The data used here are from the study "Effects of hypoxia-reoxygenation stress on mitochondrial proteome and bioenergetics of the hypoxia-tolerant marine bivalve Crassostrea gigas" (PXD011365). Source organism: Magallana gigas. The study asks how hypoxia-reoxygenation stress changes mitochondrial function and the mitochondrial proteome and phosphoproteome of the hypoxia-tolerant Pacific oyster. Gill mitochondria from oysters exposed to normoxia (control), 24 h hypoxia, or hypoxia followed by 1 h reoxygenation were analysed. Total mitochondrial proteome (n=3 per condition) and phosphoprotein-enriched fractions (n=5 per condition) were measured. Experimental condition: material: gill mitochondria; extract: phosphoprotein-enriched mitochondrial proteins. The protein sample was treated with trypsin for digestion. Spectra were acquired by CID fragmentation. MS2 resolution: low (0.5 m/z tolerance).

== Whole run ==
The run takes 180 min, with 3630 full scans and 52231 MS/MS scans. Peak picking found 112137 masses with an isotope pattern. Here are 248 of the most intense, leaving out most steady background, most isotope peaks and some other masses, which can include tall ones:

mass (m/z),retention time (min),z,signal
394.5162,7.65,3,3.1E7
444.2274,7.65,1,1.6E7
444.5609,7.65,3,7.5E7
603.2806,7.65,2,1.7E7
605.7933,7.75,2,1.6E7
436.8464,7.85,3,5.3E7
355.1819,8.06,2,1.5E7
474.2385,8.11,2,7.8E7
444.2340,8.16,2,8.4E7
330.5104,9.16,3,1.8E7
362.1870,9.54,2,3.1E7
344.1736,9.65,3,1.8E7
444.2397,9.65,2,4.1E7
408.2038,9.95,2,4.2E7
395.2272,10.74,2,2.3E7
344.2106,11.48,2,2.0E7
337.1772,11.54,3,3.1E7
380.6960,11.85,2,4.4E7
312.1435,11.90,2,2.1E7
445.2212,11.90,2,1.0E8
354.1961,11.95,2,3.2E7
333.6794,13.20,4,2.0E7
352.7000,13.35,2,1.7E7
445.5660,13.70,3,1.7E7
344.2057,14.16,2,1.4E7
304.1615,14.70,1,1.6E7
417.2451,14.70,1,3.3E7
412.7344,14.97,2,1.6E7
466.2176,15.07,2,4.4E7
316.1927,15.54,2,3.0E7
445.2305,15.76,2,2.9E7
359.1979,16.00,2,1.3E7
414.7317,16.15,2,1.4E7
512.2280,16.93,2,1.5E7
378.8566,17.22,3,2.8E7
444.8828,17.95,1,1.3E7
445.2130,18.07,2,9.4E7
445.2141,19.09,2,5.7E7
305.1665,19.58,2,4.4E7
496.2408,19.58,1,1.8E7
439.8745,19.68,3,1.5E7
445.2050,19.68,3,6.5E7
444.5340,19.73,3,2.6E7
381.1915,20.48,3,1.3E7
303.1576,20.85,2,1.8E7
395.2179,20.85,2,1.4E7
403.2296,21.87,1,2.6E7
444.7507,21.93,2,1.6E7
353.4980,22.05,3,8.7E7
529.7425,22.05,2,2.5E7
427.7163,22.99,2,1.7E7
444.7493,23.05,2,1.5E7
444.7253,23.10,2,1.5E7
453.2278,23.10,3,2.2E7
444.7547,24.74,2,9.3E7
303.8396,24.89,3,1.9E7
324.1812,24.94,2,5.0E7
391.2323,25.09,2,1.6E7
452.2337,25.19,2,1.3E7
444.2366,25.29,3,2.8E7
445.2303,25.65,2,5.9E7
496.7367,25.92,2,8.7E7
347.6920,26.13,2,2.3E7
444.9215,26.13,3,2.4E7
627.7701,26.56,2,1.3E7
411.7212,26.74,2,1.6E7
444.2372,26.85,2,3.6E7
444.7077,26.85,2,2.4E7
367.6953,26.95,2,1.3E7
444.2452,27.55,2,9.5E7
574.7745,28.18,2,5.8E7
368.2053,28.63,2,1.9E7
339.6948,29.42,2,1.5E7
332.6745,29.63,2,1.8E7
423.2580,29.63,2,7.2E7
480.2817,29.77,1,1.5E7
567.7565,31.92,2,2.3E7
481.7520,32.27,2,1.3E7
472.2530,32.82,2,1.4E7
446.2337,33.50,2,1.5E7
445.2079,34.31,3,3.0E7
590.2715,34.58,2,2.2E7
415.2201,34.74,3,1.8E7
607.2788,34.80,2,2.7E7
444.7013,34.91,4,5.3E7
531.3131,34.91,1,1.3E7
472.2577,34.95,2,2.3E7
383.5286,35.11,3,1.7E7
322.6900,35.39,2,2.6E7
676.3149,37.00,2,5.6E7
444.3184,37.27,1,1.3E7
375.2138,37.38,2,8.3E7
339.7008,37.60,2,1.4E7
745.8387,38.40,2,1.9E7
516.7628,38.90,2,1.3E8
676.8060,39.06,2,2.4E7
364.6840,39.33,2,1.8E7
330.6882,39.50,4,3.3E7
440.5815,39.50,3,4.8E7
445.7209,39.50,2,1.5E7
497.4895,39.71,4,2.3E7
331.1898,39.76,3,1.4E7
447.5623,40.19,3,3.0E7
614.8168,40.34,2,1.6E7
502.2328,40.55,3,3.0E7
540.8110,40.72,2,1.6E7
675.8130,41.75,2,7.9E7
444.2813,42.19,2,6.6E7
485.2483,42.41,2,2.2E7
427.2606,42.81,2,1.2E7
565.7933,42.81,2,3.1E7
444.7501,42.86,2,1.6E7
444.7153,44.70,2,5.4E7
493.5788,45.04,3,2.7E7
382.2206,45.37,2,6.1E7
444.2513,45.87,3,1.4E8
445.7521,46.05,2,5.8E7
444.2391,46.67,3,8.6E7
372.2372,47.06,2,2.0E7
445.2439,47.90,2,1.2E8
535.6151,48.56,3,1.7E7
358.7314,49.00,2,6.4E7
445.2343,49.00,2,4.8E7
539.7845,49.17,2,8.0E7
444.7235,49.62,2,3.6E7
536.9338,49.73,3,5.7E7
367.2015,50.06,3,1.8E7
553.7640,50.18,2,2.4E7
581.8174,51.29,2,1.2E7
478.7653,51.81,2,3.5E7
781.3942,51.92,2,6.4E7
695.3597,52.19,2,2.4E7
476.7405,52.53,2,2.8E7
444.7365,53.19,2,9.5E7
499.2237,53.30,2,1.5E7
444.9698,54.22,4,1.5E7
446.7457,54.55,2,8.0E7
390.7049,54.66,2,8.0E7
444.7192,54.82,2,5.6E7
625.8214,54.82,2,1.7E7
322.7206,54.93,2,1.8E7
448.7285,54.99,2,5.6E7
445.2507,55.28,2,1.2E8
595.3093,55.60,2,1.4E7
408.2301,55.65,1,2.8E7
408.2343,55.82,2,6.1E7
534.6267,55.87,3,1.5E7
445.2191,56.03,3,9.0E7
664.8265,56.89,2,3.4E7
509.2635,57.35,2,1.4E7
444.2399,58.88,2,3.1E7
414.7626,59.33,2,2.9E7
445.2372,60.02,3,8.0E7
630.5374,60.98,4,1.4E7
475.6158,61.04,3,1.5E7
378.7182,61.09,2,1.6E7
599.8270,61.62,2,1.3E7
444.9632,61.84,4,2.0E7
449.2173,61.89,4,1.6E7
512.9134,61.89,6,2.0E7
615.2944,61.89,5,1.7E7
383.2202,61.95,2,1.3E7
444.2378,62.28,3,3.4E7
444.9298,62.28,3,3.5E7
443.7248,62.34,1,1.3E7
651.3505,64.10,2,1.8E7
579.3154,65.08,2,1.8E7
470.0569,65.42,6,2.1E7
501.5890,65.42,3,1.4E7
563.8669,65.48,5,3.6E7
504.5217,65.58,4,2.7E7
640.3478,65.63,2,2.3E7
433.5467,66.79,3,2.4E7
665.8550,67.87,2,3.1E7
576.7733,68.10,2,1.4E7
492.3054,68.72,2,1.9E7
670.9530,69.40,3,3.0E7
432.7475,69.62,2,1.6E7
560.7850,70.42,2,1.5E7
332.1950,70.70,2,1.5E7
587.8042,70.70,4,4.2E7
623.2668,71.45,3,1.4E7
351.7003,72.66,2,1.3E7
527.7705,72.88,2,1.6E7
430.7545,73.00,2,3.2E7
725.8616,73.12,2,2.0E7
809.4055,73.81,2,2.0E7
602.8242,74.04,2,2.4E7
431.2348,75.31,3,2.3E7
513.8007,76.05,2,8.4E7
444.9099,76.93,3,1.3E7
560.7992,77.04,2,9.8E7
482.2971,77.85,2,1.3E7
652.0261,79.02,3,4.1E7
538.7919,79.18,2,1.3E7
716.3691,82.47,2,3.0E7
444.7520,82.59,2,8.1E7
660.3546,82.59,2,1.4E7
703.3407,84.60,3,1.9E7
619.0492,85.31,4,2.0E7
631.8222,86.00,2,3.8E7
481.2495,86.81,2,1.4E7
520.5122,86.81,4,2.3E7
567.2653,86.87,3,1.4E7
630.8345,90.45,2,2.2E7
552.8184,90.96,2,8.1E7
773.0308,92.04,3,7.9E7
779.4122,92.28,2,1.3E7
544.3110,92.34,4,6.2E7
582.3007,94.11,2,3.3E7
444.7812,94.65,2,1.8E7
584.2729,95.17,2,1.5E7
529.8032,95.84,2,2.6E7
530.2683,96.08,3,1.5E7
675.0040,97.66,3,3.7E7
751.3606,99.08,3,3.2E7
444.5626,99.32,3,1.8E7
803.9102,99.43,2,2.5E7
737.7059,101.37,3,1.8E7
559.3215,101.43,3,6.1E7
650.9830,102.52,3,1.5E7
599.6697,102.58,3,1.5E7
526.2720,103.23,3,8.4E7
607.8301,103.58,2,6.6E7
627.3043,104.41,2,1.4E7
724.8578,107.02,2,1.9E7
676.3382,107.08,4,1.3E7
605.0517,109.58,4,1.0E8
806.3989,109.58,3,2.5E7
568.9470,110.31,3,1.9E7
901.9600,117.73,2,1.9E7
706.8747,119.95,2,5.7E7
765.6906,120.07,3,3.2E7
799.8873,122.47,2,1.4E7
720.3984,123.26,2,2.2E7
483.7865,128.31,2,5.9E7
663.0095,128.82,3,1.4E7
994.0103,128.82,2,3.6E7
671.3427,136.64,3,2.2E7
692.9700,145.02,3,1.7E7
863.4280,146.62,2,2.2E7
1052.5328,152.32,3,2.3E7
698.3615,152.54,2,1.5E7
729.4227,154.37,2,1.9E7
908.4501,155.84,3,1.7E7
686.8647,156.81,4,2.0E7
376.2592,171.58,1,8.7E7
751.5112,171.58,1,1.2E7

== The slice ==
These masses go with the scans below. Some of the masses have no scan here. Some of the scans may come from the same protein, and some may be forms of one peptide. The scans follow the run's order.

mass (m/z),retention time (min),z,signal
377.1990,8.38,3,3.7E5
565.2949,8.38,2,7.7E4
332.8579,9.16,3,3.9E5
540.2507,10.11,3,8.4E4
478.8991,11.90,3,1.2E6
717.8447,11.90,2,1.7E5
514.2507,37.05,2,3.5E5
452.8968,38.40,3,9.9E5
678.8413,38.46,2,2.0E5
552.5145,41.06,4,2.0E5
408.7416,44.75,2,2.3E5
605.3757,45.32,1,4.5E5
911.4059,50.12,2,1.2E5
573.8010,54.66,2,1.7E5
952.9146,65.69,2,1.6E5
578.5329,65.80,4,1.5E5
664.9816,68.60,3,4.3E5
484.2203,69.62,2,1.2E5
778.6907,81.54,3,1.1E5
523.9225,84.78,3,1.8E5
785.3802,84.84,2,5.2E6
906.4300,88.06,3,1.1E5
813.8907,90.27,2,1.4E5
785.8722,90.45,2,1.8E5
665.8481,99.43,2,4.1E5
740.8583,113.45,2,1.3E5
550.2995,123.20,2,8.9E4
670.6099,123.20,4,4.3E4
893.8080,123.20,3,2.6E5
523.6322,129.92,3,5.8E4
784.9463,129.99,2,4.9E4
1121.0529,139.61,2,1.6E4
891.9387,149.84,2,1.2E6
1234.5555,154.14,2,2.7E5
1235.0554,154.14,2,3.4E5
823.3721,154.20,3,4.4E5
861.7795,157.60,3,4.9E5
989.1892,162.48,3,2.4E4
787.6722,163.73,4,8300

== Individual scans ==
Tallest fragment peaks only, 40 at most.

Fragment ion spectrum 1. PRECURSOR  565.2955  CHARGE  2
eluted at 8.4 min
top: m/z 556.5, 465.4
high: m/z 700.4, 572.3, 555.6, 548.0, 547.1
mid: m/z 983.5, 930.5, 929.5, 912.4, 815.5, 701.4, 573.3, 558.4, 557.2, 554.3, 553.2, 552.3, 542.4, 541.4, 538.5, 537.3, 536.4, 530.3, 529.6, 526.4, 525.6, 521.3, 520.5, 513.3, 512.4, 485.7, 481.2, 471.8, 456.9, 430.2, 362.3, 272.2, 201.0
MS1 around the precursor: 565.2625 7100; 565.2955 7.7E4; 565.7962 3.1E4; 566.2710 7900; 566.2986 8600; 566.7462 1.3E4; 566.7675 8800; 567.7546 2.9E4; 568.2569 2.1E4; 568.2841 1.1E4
Rank 1: AENDKPLSGAK
Assignment confidence: almost certain
Protein: Adenosylhomocysteinase (A0A8W8LM98, Magallana gigas)
Fragment assignments: 556.5 prec-H2O++ | 465.4 y9++ | 572.3 y6+ | 700.4 y7+ | 430.2 b4+ | 929.5 y9+ | 815.5 y8+ | 983.5 b10+ | 362.3 y4+ | 573.3 y6+ M+1 | 701.4 y7+ M+1 | 201.0 b2+ | 930.5 y9+ M+1 | 912.4 b9+

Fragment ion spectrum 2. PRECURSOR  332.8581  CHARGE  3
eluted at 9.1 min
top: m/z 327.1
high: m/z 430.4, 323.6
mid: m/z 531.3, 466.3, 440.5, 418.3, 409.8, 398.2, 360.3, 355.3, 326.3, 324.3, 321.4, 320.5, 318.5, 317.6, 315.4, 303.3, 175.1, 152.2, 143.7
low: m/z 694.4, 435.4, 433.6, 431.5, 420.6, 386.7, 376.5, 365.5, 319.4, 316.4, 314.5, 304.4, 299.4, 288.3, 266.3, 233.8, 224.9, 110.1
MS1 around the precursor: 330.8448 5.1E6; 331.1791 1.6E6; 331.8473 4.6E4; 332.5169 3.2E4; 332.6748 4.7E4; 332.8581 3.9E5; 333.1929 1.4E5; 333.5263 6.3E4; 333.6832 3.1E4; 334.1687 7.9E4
Rank 1: HSIQLDKR
Assignment confidence: almost certain
Protein: Adenosylhomocysteinase (A0A8W8LM98, Magallana gigas)
Fragment assignments: 327.1 prec-H2O+++ | 430.4 y7++ | 321.4 y5-H2O++ | 303.3 y2+ | 418.3 y3+ | 466.3 b4+ | 175.1 y1+ | 531.3 y4+ | 233.8 b4++ | 694.4 b6+ | 266.3 y4++

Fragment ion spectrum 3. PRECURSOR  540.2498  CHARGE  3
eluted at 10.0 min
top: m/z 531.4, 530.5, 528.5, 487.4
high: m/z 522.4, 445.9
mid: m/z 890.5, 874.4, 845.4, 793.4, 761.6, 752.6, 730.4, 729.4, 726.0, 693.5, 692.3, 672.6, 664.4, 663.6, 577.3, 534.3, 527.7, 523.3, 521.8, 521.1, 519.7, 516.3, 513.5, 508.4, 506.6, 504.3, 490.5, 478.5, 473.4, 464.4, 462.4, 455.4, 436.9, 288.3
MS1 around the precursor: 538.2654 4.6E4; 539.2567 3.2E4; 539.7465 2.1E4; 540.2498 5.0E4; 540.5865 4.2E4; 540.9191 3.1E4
Rank 1: PADKETSPTTEGEEK
Assignment confidence: highly likely
Protein: Uncharacterized protein (A0A8W8IE20, Magallana gigas)
Fragment assignments: 445.9 y8++ | 729.4 b7+ | 692.3 y6+ | 726.0 y13++ | 663.6 b13-H2O++ | 761.6 y14++ | 462.4 y4+ | 464.4 b9++ | 890.5 y8+ | 793.4 y7+ | 455.4 b9-H2O++ | 672.6 b13++ | 436.9 y8-H2O++ | 730.4 b7+ M+1 | 752.6 y14-H2O++

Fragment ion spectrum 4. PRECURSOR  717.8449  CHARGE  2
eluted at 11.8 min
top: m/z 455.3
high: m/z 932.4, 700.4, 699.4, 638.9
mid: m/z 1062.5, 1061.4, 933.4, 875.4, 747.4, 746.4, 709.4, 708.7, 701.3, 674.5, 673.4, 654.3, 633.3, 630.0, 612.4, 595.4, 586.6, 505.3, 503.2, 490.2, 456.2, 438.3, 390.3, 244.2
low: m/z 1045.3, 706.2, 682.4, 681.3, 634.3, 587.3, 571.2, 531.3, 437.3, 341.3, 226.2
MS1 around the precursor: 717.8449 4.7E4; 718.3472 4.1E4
Rank 1: SASQEGELQDSKR
Assignment confidence: almost certain
Protein: Vacuolar protein sorting-associated protein 35 (A0A8W8JX11, Magallana gigas)
Fragment assignments: 638.9 y11++ | 932.4 y8+ | 708.7 prec-H2O++ | 746.4 y6+ | 1061.4 y9+ | 633.3 y5+ | 933.4 y8+ M+1 | 390.3 y3+ | 630.0 y11-H2O++ | 505.3 y4+ | 438.3 y7++ | 503.2 b5+ | 1062.5 y9+ M+1 | 747.4 y6+ M+1 | 595.4 y10++ | 875.4 y7+ | 1045.3 b10+ | 531.3 y9++ | 634.3 y5+ M+1

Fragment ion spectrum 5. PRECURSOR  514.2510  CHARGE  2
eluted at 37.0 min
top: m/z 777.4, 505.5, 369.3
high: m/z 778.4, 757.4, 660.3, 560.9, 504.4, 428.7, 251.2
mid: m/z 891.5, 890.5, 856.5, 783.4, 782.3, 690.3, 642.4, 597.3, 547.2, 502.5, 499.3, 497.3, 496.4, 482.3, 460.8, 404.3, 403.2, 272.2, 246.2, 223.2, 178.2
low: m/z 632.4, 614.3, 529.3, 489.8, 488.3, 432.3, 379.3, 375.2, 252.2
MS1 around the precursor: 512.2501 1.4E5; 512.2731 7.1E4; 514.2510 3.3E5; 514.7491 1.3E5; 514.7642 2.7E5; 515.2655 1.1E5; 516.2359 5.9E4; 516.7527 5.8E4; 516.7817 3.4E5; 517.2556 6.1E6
Rank 1: HISWEEAR
Assignment confidence: almost certain
Protein: ER membrane protein complex subunit 2 (A0A8W8NKR1, Magallana gigas)
Fragment assignments: 777.4 y6+ | 505.5 prec-H2O++ | 504.4 y4+ | 778.4 y6+ M+1 | 251.2 b2+ | 223.2 a2+ | 246.2 y2+ | 782.3 b6+ | 890.5 y7+ | 690.3 y5+ | 783.4 b6+ M+1 | 891.5 y7+ M+1 | 375.2 y3+

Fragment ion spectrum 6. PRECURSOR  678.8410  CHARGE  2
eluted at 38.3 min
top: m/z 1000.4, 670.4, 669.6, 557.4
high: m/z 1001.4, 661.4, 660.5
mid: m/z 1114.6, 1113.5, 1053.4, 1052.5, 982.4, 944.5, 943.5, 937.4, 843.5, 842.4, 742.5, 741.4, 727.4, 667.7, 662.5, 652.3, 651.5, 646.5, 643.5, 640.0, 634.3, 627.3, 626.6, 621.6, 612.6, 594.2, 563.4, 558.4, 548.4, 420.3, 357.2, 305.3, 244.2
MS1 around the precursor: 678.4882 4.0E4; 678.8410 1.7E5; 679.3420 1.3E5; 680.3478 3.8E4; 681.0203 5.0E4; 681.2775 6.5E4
Rank 1: NELGTTALHDASK
Assignment confidence: almost certain
Protein: Tyrosine-protein kinase (A0A8W8IY10, Magallana gigas)
Fragment assignments: 670.4 y6+ | 669.6 prec-H2O++ | 557.4 y5+ or y11++ | 1000.4 y10+ | 1001.4 y10+ M+1 | 1113.5 y11+ | 842.4 y8+ | 652.3 y6-H2O+ | 357.2 b3+ | 943.5 y9+ | 741.4 y7+ | 420.3 y4+ | 548.4 y11-H2O++ | 244.2 b2+ | 1114.6 y11+ M+1 | 843.5 y8+ M+1 | 937.4 b9+ | 944.5 y9+ M+1 | 1052.5 b10+ | 305.3 y3+ | 982.4 y10-H2O+ | 742.5 y7+ M+1 | 1053.4 b10+ M+1

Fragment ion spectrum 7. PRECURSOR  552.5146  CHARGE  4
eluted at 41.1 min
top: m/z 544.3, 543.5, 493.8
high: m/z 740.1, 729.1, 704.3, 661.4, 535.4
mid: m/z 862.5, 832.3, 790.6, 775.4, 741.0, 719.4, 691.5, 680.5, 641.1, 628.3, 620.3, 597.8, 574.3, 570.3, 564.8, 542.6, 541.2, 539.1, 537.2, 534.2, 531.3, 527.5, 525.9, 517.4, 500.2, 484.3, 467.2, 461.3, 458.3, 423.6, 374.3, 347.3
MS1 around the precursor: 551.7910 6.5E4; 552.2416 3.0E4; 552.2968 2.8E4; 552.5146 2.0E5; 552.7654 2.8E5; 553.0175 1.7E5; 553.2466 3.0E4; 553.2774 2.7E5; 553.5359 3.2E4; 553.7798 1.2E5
Rank 1: PADKETSPTTEGEEKEMSLK
Assignment confidence: highly likely
Protein: Uncharacterized protein (A0A8W8IE20, Magallana gigas)
Fragment assignments: 493.8 y13+++ | 740.1 y13++ | 729.1 b7+ | 461.3 y4-NH3+ or y12+++ | 641.1 y11++ | 691.5 y12++ | 541.2 b5+ | 525.9 y9++ | 347.3 y3+

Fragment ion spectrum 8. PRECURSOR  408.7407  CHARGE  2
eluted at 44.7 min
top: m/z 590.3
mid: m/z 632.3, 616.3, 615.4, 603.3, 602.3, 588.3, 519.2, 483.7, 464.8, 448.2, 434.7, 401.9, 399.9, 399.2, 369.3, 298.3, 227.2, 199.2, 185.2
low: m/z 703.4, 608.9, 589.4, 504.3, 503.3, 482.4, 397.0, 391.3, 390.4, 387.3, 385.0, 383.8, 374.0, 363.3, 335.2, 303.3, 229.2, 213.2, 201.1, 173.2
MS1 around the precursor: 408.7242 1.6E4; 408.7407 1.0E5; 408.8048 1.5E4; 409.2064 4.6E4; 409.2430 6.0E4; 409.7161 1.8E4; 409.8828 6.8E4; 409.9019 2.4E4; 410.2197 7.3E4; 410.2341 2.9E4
Rank 1: LIAAIC[Carbamidomethyl]R
Assignment confidence: almost certain
Protein: Uncharacterized protein (A0A8W8IE20, Magallana gigas)
Fragment assignments: 590.3 y5+ | 199.2 a2+ | 227.2 b2+ | 399.9 prec-H2O++ | 448.2 y3+ | 519.2 y4+ | 369.3 b4+ | 298.3 b3+ | 335.2 y2+ | 703.4 y6+ | 482.4 b5+

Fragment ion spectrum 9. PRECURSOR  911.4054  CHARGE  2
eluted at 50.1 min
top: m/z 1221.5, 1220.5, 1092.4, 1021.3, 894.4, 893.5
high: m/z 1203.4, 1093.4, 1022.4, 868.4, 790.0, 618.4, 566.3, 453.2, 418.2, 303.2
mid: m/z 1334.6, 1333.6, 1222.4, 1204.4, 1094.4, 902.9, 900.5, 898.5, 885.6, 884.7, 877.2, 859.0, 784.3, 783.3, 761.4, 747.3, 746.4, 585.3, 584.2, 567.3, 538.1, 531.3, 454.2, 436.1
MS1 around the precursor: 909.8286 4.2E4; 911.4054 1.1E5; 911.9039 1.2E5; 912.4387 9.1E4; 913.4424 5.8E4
Rank 1: ENSGTIQANC[Carbamidomethyl]ESLDQR
Assignment confidence: almost certain
Protein: Dynactin subunit 2 (A0A8W8MFQ6, Magallana gigas)
Fragment assignments: 1092.4 y9+ | 1220.5 y10+ | 1221.5 y10+ M+1 | 1021.3 y8+ | 1093.4 y9+ M+1 | 618.4 y5+ | 790.0 y14++ | 303.2 y2+ | 1022.4 y8+ M+1 | 418.2 y3+ | 898.5 b9-NH3+ | 783.3 b8-H2O+ | 584.2 b6-H2O+ | 747.3 y6+ | 1333.6 y11+ | 746.4 y13++ | 531.3 y4+ | 1334.6 y11+ M+1

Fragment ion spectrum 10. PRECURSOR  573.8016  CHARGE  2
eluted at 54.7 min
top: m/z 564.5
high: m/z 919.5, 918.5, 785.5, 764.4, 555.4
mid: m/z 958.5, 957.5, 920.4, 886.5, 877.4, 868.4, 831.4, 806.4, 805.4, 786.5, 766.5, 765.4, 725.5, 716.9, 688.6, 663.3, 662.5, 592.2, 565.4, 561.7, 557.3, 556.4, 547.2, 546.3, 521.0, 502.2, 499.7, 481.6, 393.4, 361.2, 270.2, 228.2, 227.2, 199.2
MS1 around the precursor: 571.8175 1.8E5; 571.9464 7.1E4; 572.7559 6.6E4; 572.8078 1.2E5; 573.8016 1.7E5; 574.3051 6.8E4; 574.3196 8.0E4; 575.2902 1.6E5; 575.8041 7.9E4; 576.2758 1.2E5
Rank 1: VGILTADTDNK
Assignment confidence: almost certain
Protein: Dynactin subunit 2 (A0A8W8MFQ6, Magallana gigas)
Fragment assignments: 564.5 prec-H2O++ | 764.4 y7+ | 555.4 b6+ | 663.3 y6+ | 877.4 y8+ | 270.2 b3+ | 592.2 y5+ | 868.4 b9-H2O+ | 765.4 y7+ M+1 | 886.5 b9+

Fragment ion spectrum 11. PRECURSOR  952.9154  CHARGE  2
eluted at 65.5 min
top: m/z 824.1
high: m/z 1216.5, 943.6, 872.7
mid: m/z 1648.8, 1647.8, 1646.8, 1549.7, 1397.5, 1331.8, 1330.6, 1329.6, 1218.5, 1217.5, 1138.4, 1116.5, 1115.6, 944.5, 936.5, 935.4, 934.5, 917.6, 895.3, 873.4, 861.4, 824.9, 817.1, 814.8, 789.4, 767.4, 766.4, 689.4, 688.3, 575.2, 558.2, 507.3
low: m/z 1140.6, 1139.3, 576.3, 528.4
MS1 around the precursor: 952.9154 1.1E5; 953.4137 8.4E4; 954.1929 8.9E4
Rank 1: none found

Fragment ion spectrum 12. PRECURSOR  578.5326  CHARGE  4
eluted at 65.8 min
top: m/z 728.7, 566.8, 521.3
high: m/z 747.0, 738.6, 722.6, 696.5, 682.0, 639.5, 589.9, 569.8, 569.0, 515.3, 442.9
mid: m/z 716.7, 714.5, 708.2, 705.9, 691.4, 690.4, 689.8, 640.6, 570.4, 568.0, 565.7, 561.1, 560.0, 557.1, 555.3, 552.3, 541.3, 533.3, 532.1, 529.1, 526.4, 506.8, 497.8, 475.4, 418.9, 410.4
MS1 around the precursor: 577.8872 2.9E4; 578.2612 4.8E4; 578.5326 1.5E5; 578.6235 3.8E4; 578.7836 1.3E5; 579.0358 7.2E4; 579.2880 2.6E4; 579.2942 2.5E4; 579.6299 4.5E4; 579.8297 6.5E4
Rank 1: KGEQQHQIWYEGHDSLLDK
Assignment confidence: almost certain
Protein: GH18 domain-containing protein (A0A8W8NPJ2, Magallana gigas)
Fragment assignments: 682.0 y11++ | 442.9 y8++ or b4+ | 738.6 y12++ | 714.5 b11++ | 418.9 b7++ | 708.2 b6+ | 475.4 b8++

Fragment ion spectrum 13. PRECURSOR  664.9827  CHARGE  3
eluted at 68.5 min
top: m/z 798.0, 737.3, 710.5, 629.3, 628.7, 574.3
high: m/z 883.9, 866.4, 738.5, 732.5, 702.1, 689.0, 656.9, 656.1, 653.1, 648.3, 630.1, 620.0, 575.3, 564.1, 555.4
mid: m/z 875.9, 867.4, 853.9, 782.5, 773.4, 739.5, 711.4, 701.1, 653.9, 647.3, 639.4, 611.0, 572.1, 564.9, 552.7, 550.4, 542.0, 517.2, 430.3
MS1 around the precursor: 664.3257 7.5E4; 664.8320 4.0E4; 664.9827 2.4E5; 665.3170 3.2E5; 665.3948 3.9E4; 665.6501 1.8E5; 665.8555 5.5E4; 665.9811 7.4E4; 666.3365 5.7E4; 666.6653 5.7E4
Rank 1: LNLDHSSC[Carbamidomethyl]SLEYGSPVSK
Assignment confidence: highly likely
Protein: Vacuolar protein sorting-associated protein 35 (A0A8W8JX11, Magallana gigas)
Fragment assignments: 737.3 y7+ | 574.3 y6+ | 628.7 b11++ | 710.5 b12++ | 866.4 y8+ | 738.5 y7+ M+1 | 883.9 y16++ | 564.1 b10++ | 575.3 y6+ M+1 | 517.2 y5+ | 430.3 y4+ | 867.4 y8+ M+1 | 773.4 b14-H2O++ | 782.5 b14++ | 701.1 y13++ or b12-H2O++

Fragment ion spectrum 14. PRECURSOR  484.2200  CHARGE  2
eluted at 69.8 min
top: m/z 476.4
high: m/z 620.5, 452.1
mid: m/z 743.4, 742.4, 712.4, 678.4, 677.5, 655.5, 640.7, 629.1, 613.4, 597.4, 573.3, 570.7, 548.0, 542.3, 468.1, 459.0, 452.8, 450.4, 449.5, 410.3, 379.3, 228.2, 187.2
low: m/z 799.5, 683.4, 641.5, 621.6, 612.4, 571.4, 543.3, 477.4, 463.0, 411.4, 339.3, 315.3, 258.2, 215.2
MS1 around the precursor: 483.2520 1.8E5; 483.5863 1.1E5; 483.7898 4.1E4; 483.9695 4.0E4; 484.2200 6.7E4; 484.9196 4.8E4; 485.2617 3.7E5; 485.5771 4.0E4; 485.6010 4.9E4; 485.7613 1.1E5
Rank 1: unidentified

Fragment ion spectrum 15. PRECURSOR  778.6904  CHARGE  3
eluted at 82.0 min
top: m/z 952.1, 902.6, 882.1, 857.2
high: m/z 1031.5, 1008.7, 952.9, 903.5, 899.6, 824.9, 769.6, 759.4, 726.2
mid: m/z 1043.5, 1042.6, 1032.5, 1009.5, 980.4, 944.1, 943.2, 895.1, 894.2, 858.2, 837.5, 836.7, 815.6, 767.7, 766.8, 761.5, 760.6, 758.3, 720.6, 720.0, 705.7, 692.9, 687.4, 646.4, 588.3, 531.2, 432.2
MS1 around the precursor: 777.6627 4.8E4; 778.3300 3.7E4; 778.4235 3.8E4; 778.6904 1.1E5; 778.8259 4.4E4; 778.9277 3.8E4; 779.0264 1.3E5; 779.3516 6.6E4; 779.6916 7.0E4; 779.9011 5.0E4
Rank 1: TGC[Carbamidomethyl]IVC[Propionamide]NMGHSNTEIDVGSLR
Assignment confidence: more likely than not
Protein: Adenosylhomocysteinase (A0A8W8LM98, Magallana gigas), if the peptide is right
Fragment assignments: 902.6 y16++ or b16++ | 952.1 y17++ or b17++ | 1008.7 y18++ | 759.4 y7+ | 646.4 y6+ | 692.9 y13++ | 758.3 y14++ | 531.2 b5+ or y5+ | 432.2 y4+ | 687.4 b6-H2O+ | 980.4 b18++ | 815.6 y15++

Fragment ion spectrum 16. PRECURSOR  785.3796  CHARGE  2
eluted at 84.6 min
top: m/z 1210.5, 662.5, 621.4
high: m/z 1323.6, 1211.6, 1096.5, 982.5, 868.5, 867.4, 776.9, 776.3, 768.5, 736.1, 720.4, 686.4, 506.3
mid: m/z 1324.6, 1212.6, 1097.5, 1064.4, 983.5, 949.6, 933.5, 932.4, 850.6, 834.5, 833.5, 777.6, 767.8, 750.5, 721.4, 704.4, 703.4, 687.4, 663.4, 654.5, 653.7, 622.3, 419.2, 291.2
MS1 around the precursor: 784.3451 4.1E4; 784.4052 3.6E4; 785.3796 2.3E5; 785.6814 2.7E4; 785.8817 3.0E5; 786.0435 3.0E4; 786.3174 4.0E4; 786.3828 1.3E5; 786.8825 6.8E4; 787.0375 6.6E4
Rank 1: VFINNDFVDSQSGK
Assignment confidence: almost certain
Protein: aldehyde dehydrogenase (NAD(+)) (CGI_10012671, K1QNT7, Magallana gigas)
Fragment assignments: 662.5 y12++ | 621.4 y6+ | 1210.5 y11+ | 720.4 y7+ | 867.4 y8+ | 1211.6 y11+ M+1 | 1096.5 y10+ | 982.5 y9+ | 506.3 y5+ | 736.1 y13++ | 776.3 prec-H2O++ | 868.5 y8+ M+1 | 1323.6 y12+ | 686.4 b6-NH3+ | 932.4 b8-NH3+ | 622.3 y6+ M+1 | 703.4 b6+ | 1324.6 y12+ M+1 | 1064.4 b9+ | 1097.5 y10+ M+1 | 983.5 y9+ M+1 | 949.6 b8+ | 833.5 b7-NH3+ | 721.4 y7+ M+1 | 933.5 b8-NH3+ M+1 | 687.4 b6-NH3+ M+1 | 291.2 y3+ | 419.2 y4+ | 704.4 b6+ M+1

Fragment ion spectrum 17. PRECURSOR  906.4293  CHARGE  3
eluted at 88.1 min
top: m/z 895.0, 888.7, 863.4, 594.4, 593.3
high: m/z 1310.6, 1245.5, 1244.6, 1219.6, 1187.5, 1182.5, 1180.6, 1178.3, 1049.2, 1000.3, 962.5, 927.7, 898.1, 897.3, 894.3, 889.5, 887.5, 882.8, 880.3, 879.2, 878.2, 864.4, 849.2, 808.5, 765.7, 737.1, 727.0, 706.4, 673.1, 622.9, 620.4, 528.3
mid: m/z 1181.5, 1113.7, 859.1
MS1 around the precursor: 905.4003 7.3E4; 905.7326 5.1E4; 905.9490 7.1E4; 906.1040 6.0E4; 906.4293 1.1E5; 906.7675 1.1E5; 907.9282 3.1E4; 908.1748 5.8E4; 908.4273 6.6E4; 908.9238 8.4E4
Rank 1: RTVGNPFDLTNEQGPQVDQEQTDK as its M+1 isotope
Assignment confidence: about even
Other contenders: RTVGNPFDLTN[Deamidated]EQGPQVDQEQTDK - less likely
Protein: aldehyde dehydrogenase (NAD(+)) (CGI_10012671, K1QNT7, Magallana gigas), if the peptide is right
Fragment assignments (first sequence): 863.4 y7+ | 765.7 b14++ | 1244.6 y11+ | 622.9 y11++ | 927.7 b17++ | 1187.5 y10+ | 673.1 b12++ | 962.5 y8+ | 1049.2 b19++ | 864.4 y7+ M+1 | 1245.5 y11+ M+1 | 737.1 b13++ | 878.2 b16++ | 1180.6 y21++ | 887.5 b8+ | 808.5 y14++ | 1000.3 b9+ | 528.3 b5+ | 620.4 y5+ | 1113.7 b20++ | 859.1 y15++

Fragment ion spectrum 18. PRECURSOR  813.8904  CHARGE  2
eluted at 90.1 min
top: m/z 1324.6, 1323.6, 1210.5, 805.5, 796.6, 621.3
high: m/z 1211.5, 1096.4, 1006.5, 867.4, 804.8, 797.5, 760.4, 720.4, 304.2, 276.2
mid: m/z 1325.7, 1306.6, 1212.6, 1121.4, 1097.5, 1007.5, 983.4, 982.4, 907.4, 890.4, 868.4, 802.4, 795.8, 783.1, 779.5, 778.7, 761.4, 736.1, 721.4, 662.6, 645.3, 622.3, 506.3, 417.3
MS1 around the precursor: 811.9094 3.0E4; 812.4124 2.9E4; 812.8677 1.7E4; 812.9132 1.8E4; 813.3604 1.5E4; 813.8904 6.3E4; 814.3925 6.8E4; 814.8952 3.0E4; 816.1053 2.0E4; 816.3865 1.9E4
Against scan 16, the neutral mass is about 57.02 Da heavier. The peaks in common include that scan's y7+, y8+, y9+, y10+, y11+, y12+, y12++ and y13++. Shifted by that mass: scan 16's b6+ to 760.4, b8+ to 1006.5, b9+ to 1121.4.
Rank 1: [Carbamidomethyl]-VFINNDFVDSQSGK
Assignment confidence: more likely than not
Protein: aldehyde dehydrogenase (NAD(+)) (CGI_10012671, K1QNT7, Magallana gigas), if the peptide is right
Fragment assignments: 1210.5 y11+ | 1323.6 y12+ | 621.3 y6+ | 1324.6 y12+ M+1 | 1211.5 y11+ M+1 | 276.2 a2+ | 304.2 b2+ | 1096.4 y10+ | 1006.5 b8+ | 804.8 prec-H2O++ | 867.4 y8+ | 760.4 b6+ | 720.4 y7+ | 506.3 y5+ | 982.4 y9+ | 417.3 b3+ | 907.4 b7+ | 736.1 y13++ | 1007.5 b8+ M+1 | 622.3 y6+ M+1 | 983.4 y9+ M+1 | 868.4 y8+ M+1 | 1121.4 b9+ | 662.6 y12++ | 1097.5 y10+ M+1 | 890.4 b7-NH3+ | 1306.6 y12-NH3+ | 645.3 b5+ | 761.4 b6+ M+1 | 721.4 y7+ M+1

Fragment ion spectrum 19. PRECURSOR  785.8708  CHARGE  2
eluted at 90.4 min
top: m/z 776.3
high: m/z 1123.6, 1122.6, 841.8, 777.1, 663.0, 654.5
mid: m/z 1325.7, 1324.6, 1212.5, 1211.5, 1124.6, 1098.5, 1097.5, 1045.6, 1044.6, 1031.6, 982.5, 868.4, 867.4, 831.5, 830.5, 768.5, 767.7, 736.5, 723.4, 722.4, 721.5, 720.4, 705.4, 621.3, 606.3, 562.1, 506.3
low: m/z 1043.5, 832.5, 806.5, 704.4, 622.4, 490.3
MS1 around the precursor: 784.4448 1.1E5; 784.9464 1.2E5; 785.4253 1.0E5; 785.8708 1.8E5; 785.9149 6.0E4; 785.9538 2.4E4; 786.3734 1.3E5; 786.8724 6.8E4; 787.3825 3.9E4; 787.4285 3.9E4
Relative to scan 16, the neutral mass is about 0.98 Da heavier. Shared peaks include that scan's y5+, y6+, y7+, y8+, y9+, y12++ and y13++.
Rank 1: VFINN[Deamidated]DFVDSQSGK
Assignment confidence: highly likely
Protein: aldehyde dehydrogenase (NAD(+)) (CGI_10012671, K1QNT7, Magallana gigas)
Fragment assignments: 663.0 y12++ | 1211.5 y11+ | 1097.5 y10+ | 621.3 y6+ | 867.4 y8+ | 1324.6 y12+ | 720.4 y7+ | 1212.5 y11+ M+1 | 736.5 y13++ | 1098.5 y10+ M+1 | 982.5 y9+ | 506.3 y5+ | 606.3 y11++ | 868.4 y8+ M+1 | 1325.7 y12+ M+1 | 704.4 b6+ | 622.4 y6+ M+1

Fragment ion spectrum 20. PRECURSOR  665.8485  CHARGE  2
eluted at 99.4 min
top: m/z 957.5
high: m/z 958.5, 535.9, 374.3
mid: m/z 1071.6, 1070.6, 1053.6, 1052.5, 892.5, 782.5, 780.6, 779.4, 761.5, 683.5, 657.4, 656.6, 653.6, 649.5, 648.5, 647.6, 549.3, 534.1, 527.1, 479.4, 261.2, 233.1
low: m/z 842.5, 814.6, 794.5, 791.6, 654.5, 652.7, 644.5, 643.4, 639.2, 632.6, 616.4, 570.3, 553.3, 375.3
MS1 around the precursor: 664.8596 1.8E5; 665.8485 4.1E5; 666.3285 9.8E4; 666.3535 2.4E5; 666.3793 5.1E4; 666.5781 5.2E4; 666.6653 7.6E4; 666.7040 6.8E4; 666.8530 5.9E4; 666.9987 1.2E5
Rank 1: MELPVIVEDGTK
Assignment confidence: highly likely
Protein: Uncharacterized protein (A0A8W8IE20, Magallana gigas)
Fragment assignments: 957.5 y9+ | 958.5 y9+ M+1 | 535.9 y10++ | 374.3 b3+ | 648.5 y6+ | 261.2 b2+ | 1070.6 y10+ | 479.4 y9++ | 761.5 y7+ | 527.1 y10-H2O++ | 549.3 y5+ | 1071.6 y10+ M+1 | 683.5 b6+ | 782.5 b7+ | 649.5 y6+ M+1 | 233.1 a2+ | 570.3 b5+ | 553.3 b5-NH3+ | 375.3 b3+ M+1 | 842.5 y8-H2O+

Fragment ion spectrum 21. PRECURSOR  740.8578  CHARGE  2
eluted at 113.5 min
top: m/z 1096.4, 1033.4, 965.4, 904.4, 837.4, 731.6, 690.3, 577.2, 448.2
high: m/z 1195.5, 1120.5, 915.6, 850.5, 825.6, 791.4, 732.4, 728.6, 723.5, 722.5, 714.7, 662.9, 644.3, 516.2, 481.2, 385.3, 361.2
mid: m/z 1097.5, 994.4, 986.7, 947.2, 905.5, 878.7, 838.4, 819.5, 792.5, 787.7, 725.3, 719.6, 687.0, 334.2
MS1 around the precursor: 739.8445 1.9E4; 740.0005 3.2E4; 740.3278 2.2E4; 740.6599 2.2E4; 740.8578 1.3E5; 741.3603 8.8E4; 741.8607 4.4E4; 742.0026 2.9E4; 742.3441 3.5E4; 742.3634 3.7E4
Rank 1: GVEVMQFIESGER
Assignment confidence: almost certain
Protein: Tyrosine-protein kinase (A0A8W8IY10, Magallana gigas)
Fragment assignments: 965.4 y8+ | 837.4 y7+ | 731.6 prec-H2O++ | 577.2 y5+ | 1096.4 y9+ | 904.4 b8+ | 448.2 y4+ | 690.3 y6+ | 1033.4 b9+ | 791.4 b7+ | 1120.5 b10+ | 662.9 y11++ | 644.3 b6+ | 1195.5 y10+ | 516.2 b5+ | 385.3 b4+ | 361.2 y3+ | 905.5 b8+ M+1 | 838.4 y7+ M+1 | 1097.5 y9+ M+1 | 792.5 b7+ M+1

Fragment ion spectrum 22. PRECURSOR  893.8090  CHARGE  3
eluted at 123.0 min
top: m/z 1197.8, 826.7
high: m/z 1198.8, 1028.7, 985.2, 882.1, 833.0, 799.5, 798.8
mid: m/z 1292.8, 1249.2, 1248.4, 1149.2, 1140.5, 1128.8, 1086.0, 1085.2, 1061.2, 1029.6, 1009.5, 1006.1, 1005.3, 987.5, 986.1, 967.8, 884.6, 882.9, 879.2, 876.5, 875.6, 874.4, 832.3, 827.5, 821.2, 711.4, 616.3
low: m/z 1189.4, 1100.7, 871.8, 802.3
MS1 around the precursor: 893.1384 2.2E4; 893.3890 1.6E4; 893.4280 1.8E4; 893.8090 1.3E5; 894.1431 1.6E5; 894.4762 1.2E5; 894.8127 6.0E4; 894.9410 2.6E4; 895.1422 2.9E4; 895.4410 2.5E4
Rank 1: PSTPQLSPQEEQEKLLEEGISIVK
Assignment confidence: almost certain
Protein: Vacuolar protein sorting-associated protein 35 (A0A8W8JX11, Magallana gigas)
Fragment assignments: 1197.8 y21++ | 798.8 y21+++ | 1028.7 y18++ | 985.2 y17++ | 1085.2 y19++ | 1248.4 y22++ | 967.8 b17++ | 874.4 y8+ | 987.5 y9+ | 711.4 b7+ | 1149.2 y20++ | 1061.2 b19++ | 616.3 y6+ | 1100.7 y10+

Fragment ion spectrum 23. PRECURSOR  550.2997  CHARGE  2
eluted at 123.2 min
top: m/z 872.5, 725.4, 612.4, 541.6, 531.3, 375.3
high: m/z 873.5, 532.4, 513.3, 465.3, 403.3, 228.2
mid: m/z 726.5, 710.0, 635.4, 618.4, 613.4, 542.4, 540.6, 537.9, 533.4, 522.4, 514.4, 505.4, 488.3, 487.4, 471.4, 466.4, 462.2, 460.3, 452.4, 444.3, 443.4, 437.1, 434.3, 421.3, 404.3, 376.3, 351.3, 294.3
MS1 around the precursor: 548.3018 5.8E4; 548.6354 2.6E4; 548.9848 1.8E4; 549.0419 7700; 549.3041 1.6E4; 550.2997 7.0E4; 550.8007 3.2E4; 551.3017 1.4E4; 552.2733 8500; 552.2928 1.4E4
Rank 1: LNFLFGNFK
Assignment confidence: almost certain
Protein: B box-type domain-containing protein (A0A8W8MLU0, Magallana gigas)
Fragment assignments: 612.4 y5+ | 872.5 y7+ | 375.3 b3+ | 541.6 prec-H2O++ | 725.4 y6+ | 465.3 y4+ | 228.2 b2+ | 873.5 y7+ M+1 | 488.3 b4+ | 613.4 y5+ M+1 | 471.4 b4-NH3+ | 635.4 b5+ | 376.3 b3+ M+1 | 726.5 y6+ M+1 | 437.1 y7++ | 618.4 b5-NH3+ | 460.3 a4+ | 466.4 y4+ M+1 | 294.3 y2+

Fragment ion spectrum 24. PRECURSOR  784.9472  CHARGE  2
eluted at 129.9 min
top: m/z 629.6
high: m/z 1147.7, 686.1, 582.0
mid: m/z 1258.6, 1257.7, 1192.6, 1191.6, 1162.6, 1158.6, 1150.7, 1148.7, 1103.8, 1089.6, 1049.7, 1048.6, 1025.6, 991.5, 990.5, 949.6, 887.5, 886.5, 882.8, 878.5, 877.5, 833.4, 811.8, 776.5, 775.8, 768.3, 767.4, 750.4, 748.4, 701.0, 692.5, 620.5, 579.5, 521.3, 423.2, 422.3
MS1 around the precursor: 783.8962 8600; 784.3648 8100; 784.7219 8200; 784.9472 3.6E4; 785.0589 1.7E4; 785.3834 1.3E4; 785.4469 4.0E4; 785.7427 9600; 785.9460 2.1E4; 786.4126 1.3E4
Rank 1: VVLPAVLEQVVSC[Carbamidomethyl]R
Assignment confidence: almost certain
Protein: Vacuolar protein sorting-associated protein 35 (A0A8W8JX11, Magallana gigas)
Fragment assignments: 629.6 y11++ | 686.1 y12++ | 1147.7 b11+ | 422.3 y3+ | 1257.7 y11+ | 1148.7 b11+ M+1 | 990.5 y8+ | 1258.6 y11+ M+1 | 877.5 y7+ | 521.3 y4+ | 775.8 prec-H2O++ | 620.5 y11-H2O++ or y5+ | 1048.6 b10+ | 748.4 y6+ | 579.5 b6+ | 991.5 y8+ M+1 | 1089.6 y9+ | 1049.7 b10+ M+1 | 692.5 b7+ | 949.6 b9+ | 878.5 y7+ M+1 | 423.2 y3+ M+1

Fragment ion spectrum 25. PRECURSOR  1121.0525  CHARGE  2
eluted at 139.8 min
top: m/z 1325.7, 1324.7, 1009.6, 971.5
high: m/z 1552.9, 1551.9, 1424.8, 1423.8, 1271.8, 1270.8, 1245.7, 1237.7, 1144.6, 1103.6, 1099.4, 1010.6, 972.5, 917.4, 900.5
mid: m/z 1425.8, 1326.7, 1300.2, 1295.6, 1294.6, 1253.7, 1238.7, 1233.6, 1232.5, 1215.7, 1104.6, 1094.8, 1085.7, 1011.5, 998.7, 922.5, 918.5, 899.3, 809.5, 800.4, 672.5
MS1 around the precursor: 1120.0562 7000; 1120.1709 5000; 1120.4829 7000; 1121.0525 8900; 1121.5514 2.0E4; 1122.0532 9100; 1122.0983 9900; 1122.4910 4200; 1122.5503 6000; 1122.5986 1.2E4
Rank 1: WSSDDVQVSDISLTDYIAVK
Assignment confidence: highly likely
Protein: Small ribosomal subunit protein uS7 domain-containing protein (A0A8W8KT73, Magallana gigas)
Fragment assignments: 1324.7 y12+ | 1009.6 y9+ | 1325.7 y12+ M+1 | 1010.6 y9+ M+1 | 1551.9 y14+ | 1423.8 y13+ | 917.4 b8+ | 1552.9 y14+ M+1 | 1424.8 y13+ M+1 | 1237.7 y11+ | 809.5 y7+ | 1238.7 y11+ M+1 | 899.3 b8-H2O+ | 1232.5 b11+ | 918.5 b8+ M+1 | 922.5 y8+ | 800.4 b7-H2O+ | 1233.6 b11+ M+1

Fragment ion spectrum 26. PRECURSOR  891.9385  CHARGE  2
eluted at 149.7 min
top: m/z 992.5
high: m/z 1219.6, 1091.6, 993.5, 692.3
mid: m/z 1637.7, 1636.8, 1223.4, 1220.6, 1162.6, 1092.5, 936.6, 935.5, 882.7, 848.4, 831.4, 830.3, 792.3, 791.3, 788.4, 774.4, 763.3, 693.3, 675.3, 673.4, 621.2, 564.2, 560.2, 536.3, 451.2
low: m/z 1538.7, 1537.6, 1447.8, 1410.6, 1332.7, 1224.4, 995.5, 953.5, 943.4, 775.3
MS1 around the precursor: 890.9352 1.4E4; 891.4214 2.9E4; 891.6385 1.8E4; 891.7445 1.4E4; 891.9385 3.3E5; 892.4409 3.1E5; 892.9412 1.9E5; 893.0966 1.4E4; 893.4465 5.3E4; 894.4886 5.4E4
Rank 1: YSLSLQNELNTQNMK
Assignment confidence: highly likely
Protein: Uncharacterized protein (CGI_10022268, K1RE61, Magallana gigas)
Fragment assignments: 1219.6 y10+ | 1091.6 y9+ | 692.3 b6+ | 451.2 b4+ | 935.5 b8+ | 1220.6 y10+ M+1 | 1092.5 y9+ M+1 | 675.3 b6-NH3+ | 788.4 b7-H2O+ | 830.3 y7-H2O+ | 564.2 b5+ | 848.4 y7+ | 621.2 y5+ | 1162.6 b10+ | 693.3 b6+ M+1 | 1636.8 b14+ | 536.3 a5+ | 936.6 b8+ M+1 | 1332.7 y11+

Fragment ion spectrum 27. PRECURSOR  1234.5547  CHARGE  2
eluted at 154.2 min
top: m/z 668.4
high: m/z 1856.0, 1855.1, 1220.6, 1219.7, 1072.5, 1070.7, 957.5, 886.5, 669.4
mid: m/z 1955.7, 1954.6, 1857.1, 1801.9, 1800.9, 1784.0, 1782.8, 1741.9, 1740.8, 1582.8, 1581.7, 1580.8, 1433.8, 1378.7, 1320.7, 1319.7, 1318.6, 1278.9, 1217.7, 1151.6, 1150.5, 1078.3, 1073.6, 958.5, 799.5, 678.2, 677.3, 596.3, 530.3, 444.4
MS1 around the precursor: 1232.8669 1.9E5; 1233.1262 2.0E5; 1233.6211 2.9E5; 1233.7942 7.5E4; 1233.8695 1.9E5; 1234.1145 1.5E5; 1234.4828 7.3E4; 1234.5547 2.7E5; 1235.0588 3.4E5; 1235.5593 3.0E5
Rank 1: AGTVWVNC[Carbamidomethyl]FDVFDASMPFGGYK
Assignment confidence: almost certain
Protein: aldehyde dehydrogenase (NAD(+)) (CGI_10012671, K1QNT7, Magallana gigas)
Fragment assignments: 668.4 y6+ | 1855.1 y16+ | 1219.7 y11+ | 1072.5 y10+ | 1856.0 y16+ M+1 | 886.5 y8+ | 669.4 y6+ M+1 | 1070.7 y18++ | 957.5 y9+ | 1784.0 b16-H2O+ M+1 | 1433.8 y13+ | 1580.8 y14+ | 1741.9 y15+ M+1 | 799.5 y7+ | 1782.8 b16-H2O+ | 1150.5 b10+ | 1740.8 y15+ | 958.5 y9+ M+1 | 596.3 b6-H2O+ | 1073.6 y10+ M+1 | 1318.6 y12+ | 1581.7 y14+ M+1 | 1801.9 b16+ M+1 | 1800.9 b16+ | 1378.7 b12-H2O+ | 1151.6 b10+ M+1

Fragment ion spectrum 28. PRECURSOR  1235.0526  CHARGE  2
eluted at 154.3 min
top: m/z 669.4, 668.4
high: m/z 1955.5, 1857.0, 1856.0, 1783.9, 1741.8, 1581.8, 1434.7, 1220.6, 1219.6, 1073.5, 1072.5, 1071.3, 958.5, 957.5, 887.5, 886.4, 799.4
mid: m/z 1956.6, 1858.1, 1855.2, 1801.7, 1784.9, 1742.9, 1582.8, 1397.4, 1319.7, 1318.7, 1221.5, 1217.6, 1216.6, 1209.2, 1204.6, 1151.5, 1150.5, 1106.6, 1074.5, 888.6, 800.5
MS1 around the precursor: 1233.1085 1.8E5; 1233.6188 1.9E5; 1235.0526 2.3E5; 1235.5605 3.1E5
Rank 1: unidentified

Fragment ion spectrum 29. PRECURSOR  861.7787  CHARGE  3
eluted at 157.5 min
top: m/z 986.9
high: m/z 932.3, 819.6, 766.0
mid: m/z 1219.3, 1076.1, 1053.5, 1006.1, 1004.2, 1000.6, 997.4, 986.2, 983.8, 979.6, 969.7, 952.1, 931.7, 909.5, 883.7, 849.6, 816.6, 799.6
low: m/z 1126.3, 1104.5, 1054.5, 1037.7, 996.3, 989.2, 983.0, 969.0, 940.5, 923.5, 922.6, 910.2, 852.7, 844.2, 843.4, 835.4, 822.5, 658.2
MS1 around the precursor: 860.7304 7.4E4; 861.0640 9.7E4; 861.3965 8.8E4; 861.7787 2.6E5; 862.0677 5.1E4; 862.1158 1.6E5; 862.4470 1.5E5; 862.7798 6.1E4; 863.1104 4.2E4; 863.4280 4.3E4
Rank 1: EPVGVC[Carbamidomethyl]GQIIPWNFPLLMQAWK
Assignment confidence: about even
Protein: aldehyde dehydrogenase (NAD(+)) (CGI_10012671, K1QNT7, Magallana gigas), if the peptide is right
Fragment assignments: 766.0 y12++ | 1053.5 b10+ | 952.1 b17-H2O++ | 799.6 b14++ | 1054.5 b10+ M+1 | 822.5 y13++ | 940.5 b9+

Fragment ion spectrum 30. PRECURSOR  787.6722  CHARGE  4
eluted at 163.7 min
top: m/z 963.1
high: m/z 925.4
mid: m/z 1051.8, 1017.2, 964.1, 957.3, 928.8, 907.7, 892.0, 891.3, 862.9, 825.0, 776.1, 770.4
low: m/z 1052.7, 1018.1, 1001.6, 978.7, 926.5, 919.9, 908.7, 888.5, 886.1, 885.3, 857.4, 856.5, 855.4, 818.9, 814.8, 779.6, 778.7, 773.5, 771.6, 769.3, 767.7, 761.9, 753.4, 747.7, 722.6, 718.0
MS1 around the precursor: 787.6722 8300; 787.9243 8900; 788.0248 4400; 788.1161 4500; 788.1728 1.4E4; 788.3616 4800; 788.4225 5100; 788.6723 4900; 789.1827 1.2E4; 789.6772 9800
Rank 1: VYITSLETLDNGKPYHVAFNADLNLVIK
Assignment confidence: more likely than not
Protein: aldehyde dehydrogenase (NAD(+)) (CGI_10012671, K1QNT7, Magallana gigas), if the peptide is right
Fragment assignments: no ion series assigned

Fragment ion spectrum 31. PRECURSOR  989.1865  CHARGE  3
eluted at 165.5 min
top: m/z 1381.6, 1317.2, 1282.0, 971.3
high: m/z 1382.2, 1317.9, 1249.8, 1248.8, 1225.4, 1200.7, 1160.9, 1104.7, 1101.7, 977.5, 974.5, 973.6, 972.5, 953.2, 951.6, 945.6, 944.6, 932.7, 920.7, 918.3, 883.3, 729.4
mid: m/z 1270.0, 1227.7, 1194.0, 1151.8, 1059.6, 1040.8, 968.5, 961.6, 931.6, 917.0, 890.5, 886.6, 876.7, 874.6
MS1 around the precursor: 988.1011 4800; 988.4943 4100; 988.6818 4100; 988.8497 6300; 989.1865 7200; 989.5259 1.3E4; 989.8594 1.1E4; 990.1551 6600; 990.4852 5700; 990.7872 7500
Rank 1: no peptide assigned

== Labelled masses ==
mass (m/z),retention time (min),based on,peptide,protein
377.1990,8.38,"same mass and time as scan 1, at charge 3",AENDKPLSGAK,Adenosylhomocysteinase (A0A8W8LM98)
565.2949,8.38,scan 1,AENDKPLSGAK,Adenosylhomocysteinase (A0A8W8LM98)
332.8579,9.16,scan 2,HSIQLDKR,Adenosylhomocysteinase (A0A8W8LM98)
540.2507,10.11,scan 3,PADKETSPTTEGEEK,Uncharacterized protein (A0A8W8IE20)
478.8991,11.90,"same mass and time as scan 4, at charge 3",SASQEGELQDSKR,Vacuolar protein sorting-associated protein 35 (A0A8W8JX11)
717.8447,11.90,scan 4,SASQEGELQDSKR,Vacuolar protein sorting-associated protein 35 (A0A8W8JX11)
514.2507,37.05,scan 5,HISWEEAR,ER membrane protein complex subunit 2 (A0A8W8NKR1)
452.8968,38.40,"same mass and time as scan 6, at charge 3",NELGTTALHDASK,Tyrosine-protein kinase (A0A8W8IY10)
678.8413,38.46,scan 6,NELGTTALHDASK,Tyrosine-protein kinase (A0A8W8IY10)
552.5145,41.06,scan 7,PADKETSPTTEGEEKEMSLK,Uncharacterized protein (A0A8W8IE20)
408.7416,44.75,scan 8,LIAAIC[Carbamidomethyl]R,Uncharacterized protein (A0A8W8IE20)
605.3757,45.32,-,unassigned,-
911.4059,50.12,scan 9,ENSGTIQANC[Carbamidomethyl]ESLDQR,Dynactin subunit 2 (A0A8W8MFQ6)
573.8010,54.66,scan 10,VGILTADTDNK,Dynactin subunit 2 (A0A8W8MFQ6)
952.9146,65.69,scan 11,unassigned,-
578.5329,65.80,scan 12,KGEQQHQIWYEGHDSLLDK,GH18 domain-containing protein (A0A8W8NPJ2)
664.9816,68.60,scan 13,LNLDHSSC[Carbamidomethyl]SLEYGSPVSK,Vacuolar protein sorting-associated protein 35 (A0A8W8JX11)
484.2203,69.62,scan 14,unassigned,-
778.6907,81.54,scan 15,TGC[Carbamidomethyl]IVC[Propionamide]NMGHSNTEIDVGSLR (uncertain),"Adenosylhomocysteinase (A0A8W8LM98), if the peptide is right"
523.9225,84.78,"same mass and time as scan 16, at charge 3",VFINNDFVDSQSGK,aldehyde dehydrogenase (NAD(+)) (K1QNT7)
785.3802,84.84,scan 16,VFINNDFVDSQSGK,aldehyde dehydrogenase (NAD(+)) (K1QNT7)
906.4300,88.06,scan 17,RTVGNPFDLTNEQGPQVDQEQTDK as its M+1 isotope (uncertain),"aldehyde dehydrogenase (NAD(+)) (K1QNT7), if the peptide is right"
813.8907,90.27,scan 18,[Carbamidomethyl]-VFINNDFVDSQSGK (uncertain),"aldehyde dehydrogenase (NAD(+)) (K1QNT7), if the peptide is right"
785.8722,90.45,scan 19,VFINN[Deamidated]DFVDSQSGK,aldehyde dehydrogenase (NAD(+)) (K1QNT7)
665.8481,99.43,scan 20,MELPVIVEDGTK,Uncharacterized protein (A0A8W8IE20)
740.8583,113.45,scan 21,GVEVMQFIESGER,Tyrosine-protein kinase (A0A8W8IY10)
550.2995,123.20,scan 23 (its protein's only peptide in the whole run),LNFLFGNFK,B box-type domain-containing protein (A0A8W8MLU0) (rests on one peptide)
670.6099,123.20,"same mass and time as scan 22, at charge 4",PSTPQLSPQEEQEKLLEEGISIVK,Vacuolar protein sorting-associated protein 35 (A0A8W8JX11)
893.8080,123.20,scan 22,PSTPQLSPQEEQEKLLEEGISIVK,Vacuolar protein sorting-associated protein 35 (A0A8W8JX11)
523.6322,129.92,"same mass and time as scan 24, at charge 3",VVLPAVLEQVVSC[Carbamidomethyl]R,Vacuolar protein sorting-associated protein 35 (A0A8W8JX11)
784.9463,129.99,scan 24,VVLPAVLEQVVSC[Carbamidomethyl]R,Vacuolar protein sorting-associated protein 35 (A0A8W8JX11)
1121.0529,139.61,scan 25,WSSDDVQVSDISLTDYIAVK,Small ribosomal subunit protein uS7 domain-containing protein (A0A8W8KT73)
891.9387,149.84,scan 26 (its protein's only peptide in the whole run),YSLSLQNELNTQNMK,Uncharacterized protein (K1RE61) (rests on one peptide)
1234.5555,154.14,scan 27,AGTVWVNC[Carbamidomethyl]FDVFDASMPFGGYK,aldehyde dehydrogenase (NAD(+)) (K1QNT7)
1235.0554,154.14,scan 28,unassigned,-
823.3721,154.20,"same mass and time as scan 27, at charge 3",AGTVWVNC[Carbamidomethyl]FDVFDASMPFGGYK,aldehyde dehydrogenase (NAD(+)) (K1QNT7)
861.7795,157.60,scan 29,EPVGVC[Carbamidomethyl]GQIIPWNFPLLMQAWK (uncertain),"aldehyde dehydrogenase (NAD(+)) (K1QNT7), if the peptide is right"
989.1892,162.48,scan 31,unassigned,-
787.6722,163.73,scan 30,VYITSLETLDNGKPYHVAFNADLNLVIK (uncertain),"aldehyde dehydrogenase (NAD(+)) (K1QNT7), if the peptide is right"

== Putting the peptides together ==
- Scans 1 and 2: 2 peptides of Adenosylhomocysteinase (A0A8W8LM98, Magallana gigas). These scans cover residues 41-48 and 132-142 of its 525 residues. Scan 15 may belong here too.
- Scans 3, 7, 8 and 20: 4 peptides of Uncharacterized protein (A0A8W8IE20, Magallana gigas). These scans cover residues 2-21, 93-99 and 163-174 of its 354 residues.
- Scans 4, 13, 22 and 24: 4 peptides of Vacuolar protein sorting-associated protein 35 (A0A8W8JX11, Magallana gigas). These scans cover residues 2-25, 244-257, 386-403 and 689-701 of its 802 residues.
- Scans 6 and 21: 2 peptides of Tyrosine-protein kinase (A0A8W8IY10, Magallana gigas). These scans cover residues 200-212 and 739-751 of its 807 residues.
- Scans 9 and 10: 2 peptides of Dynactin subunit 2 (A0A8W8MFQ6, Magallana gigas). These scans cover residues 331-341 and 466-481 of its 487 residues.
- Scans 16, 19 and 27: 2 peptides of aldehyde dehydrogenase (NAD(+)) (CGI_10012671, K1QNT7, Magallana gigas). These scans cover residues 41-54 and 467-488 of its 519 residues. Scans 17, 18, 29 and 30 may belong here too.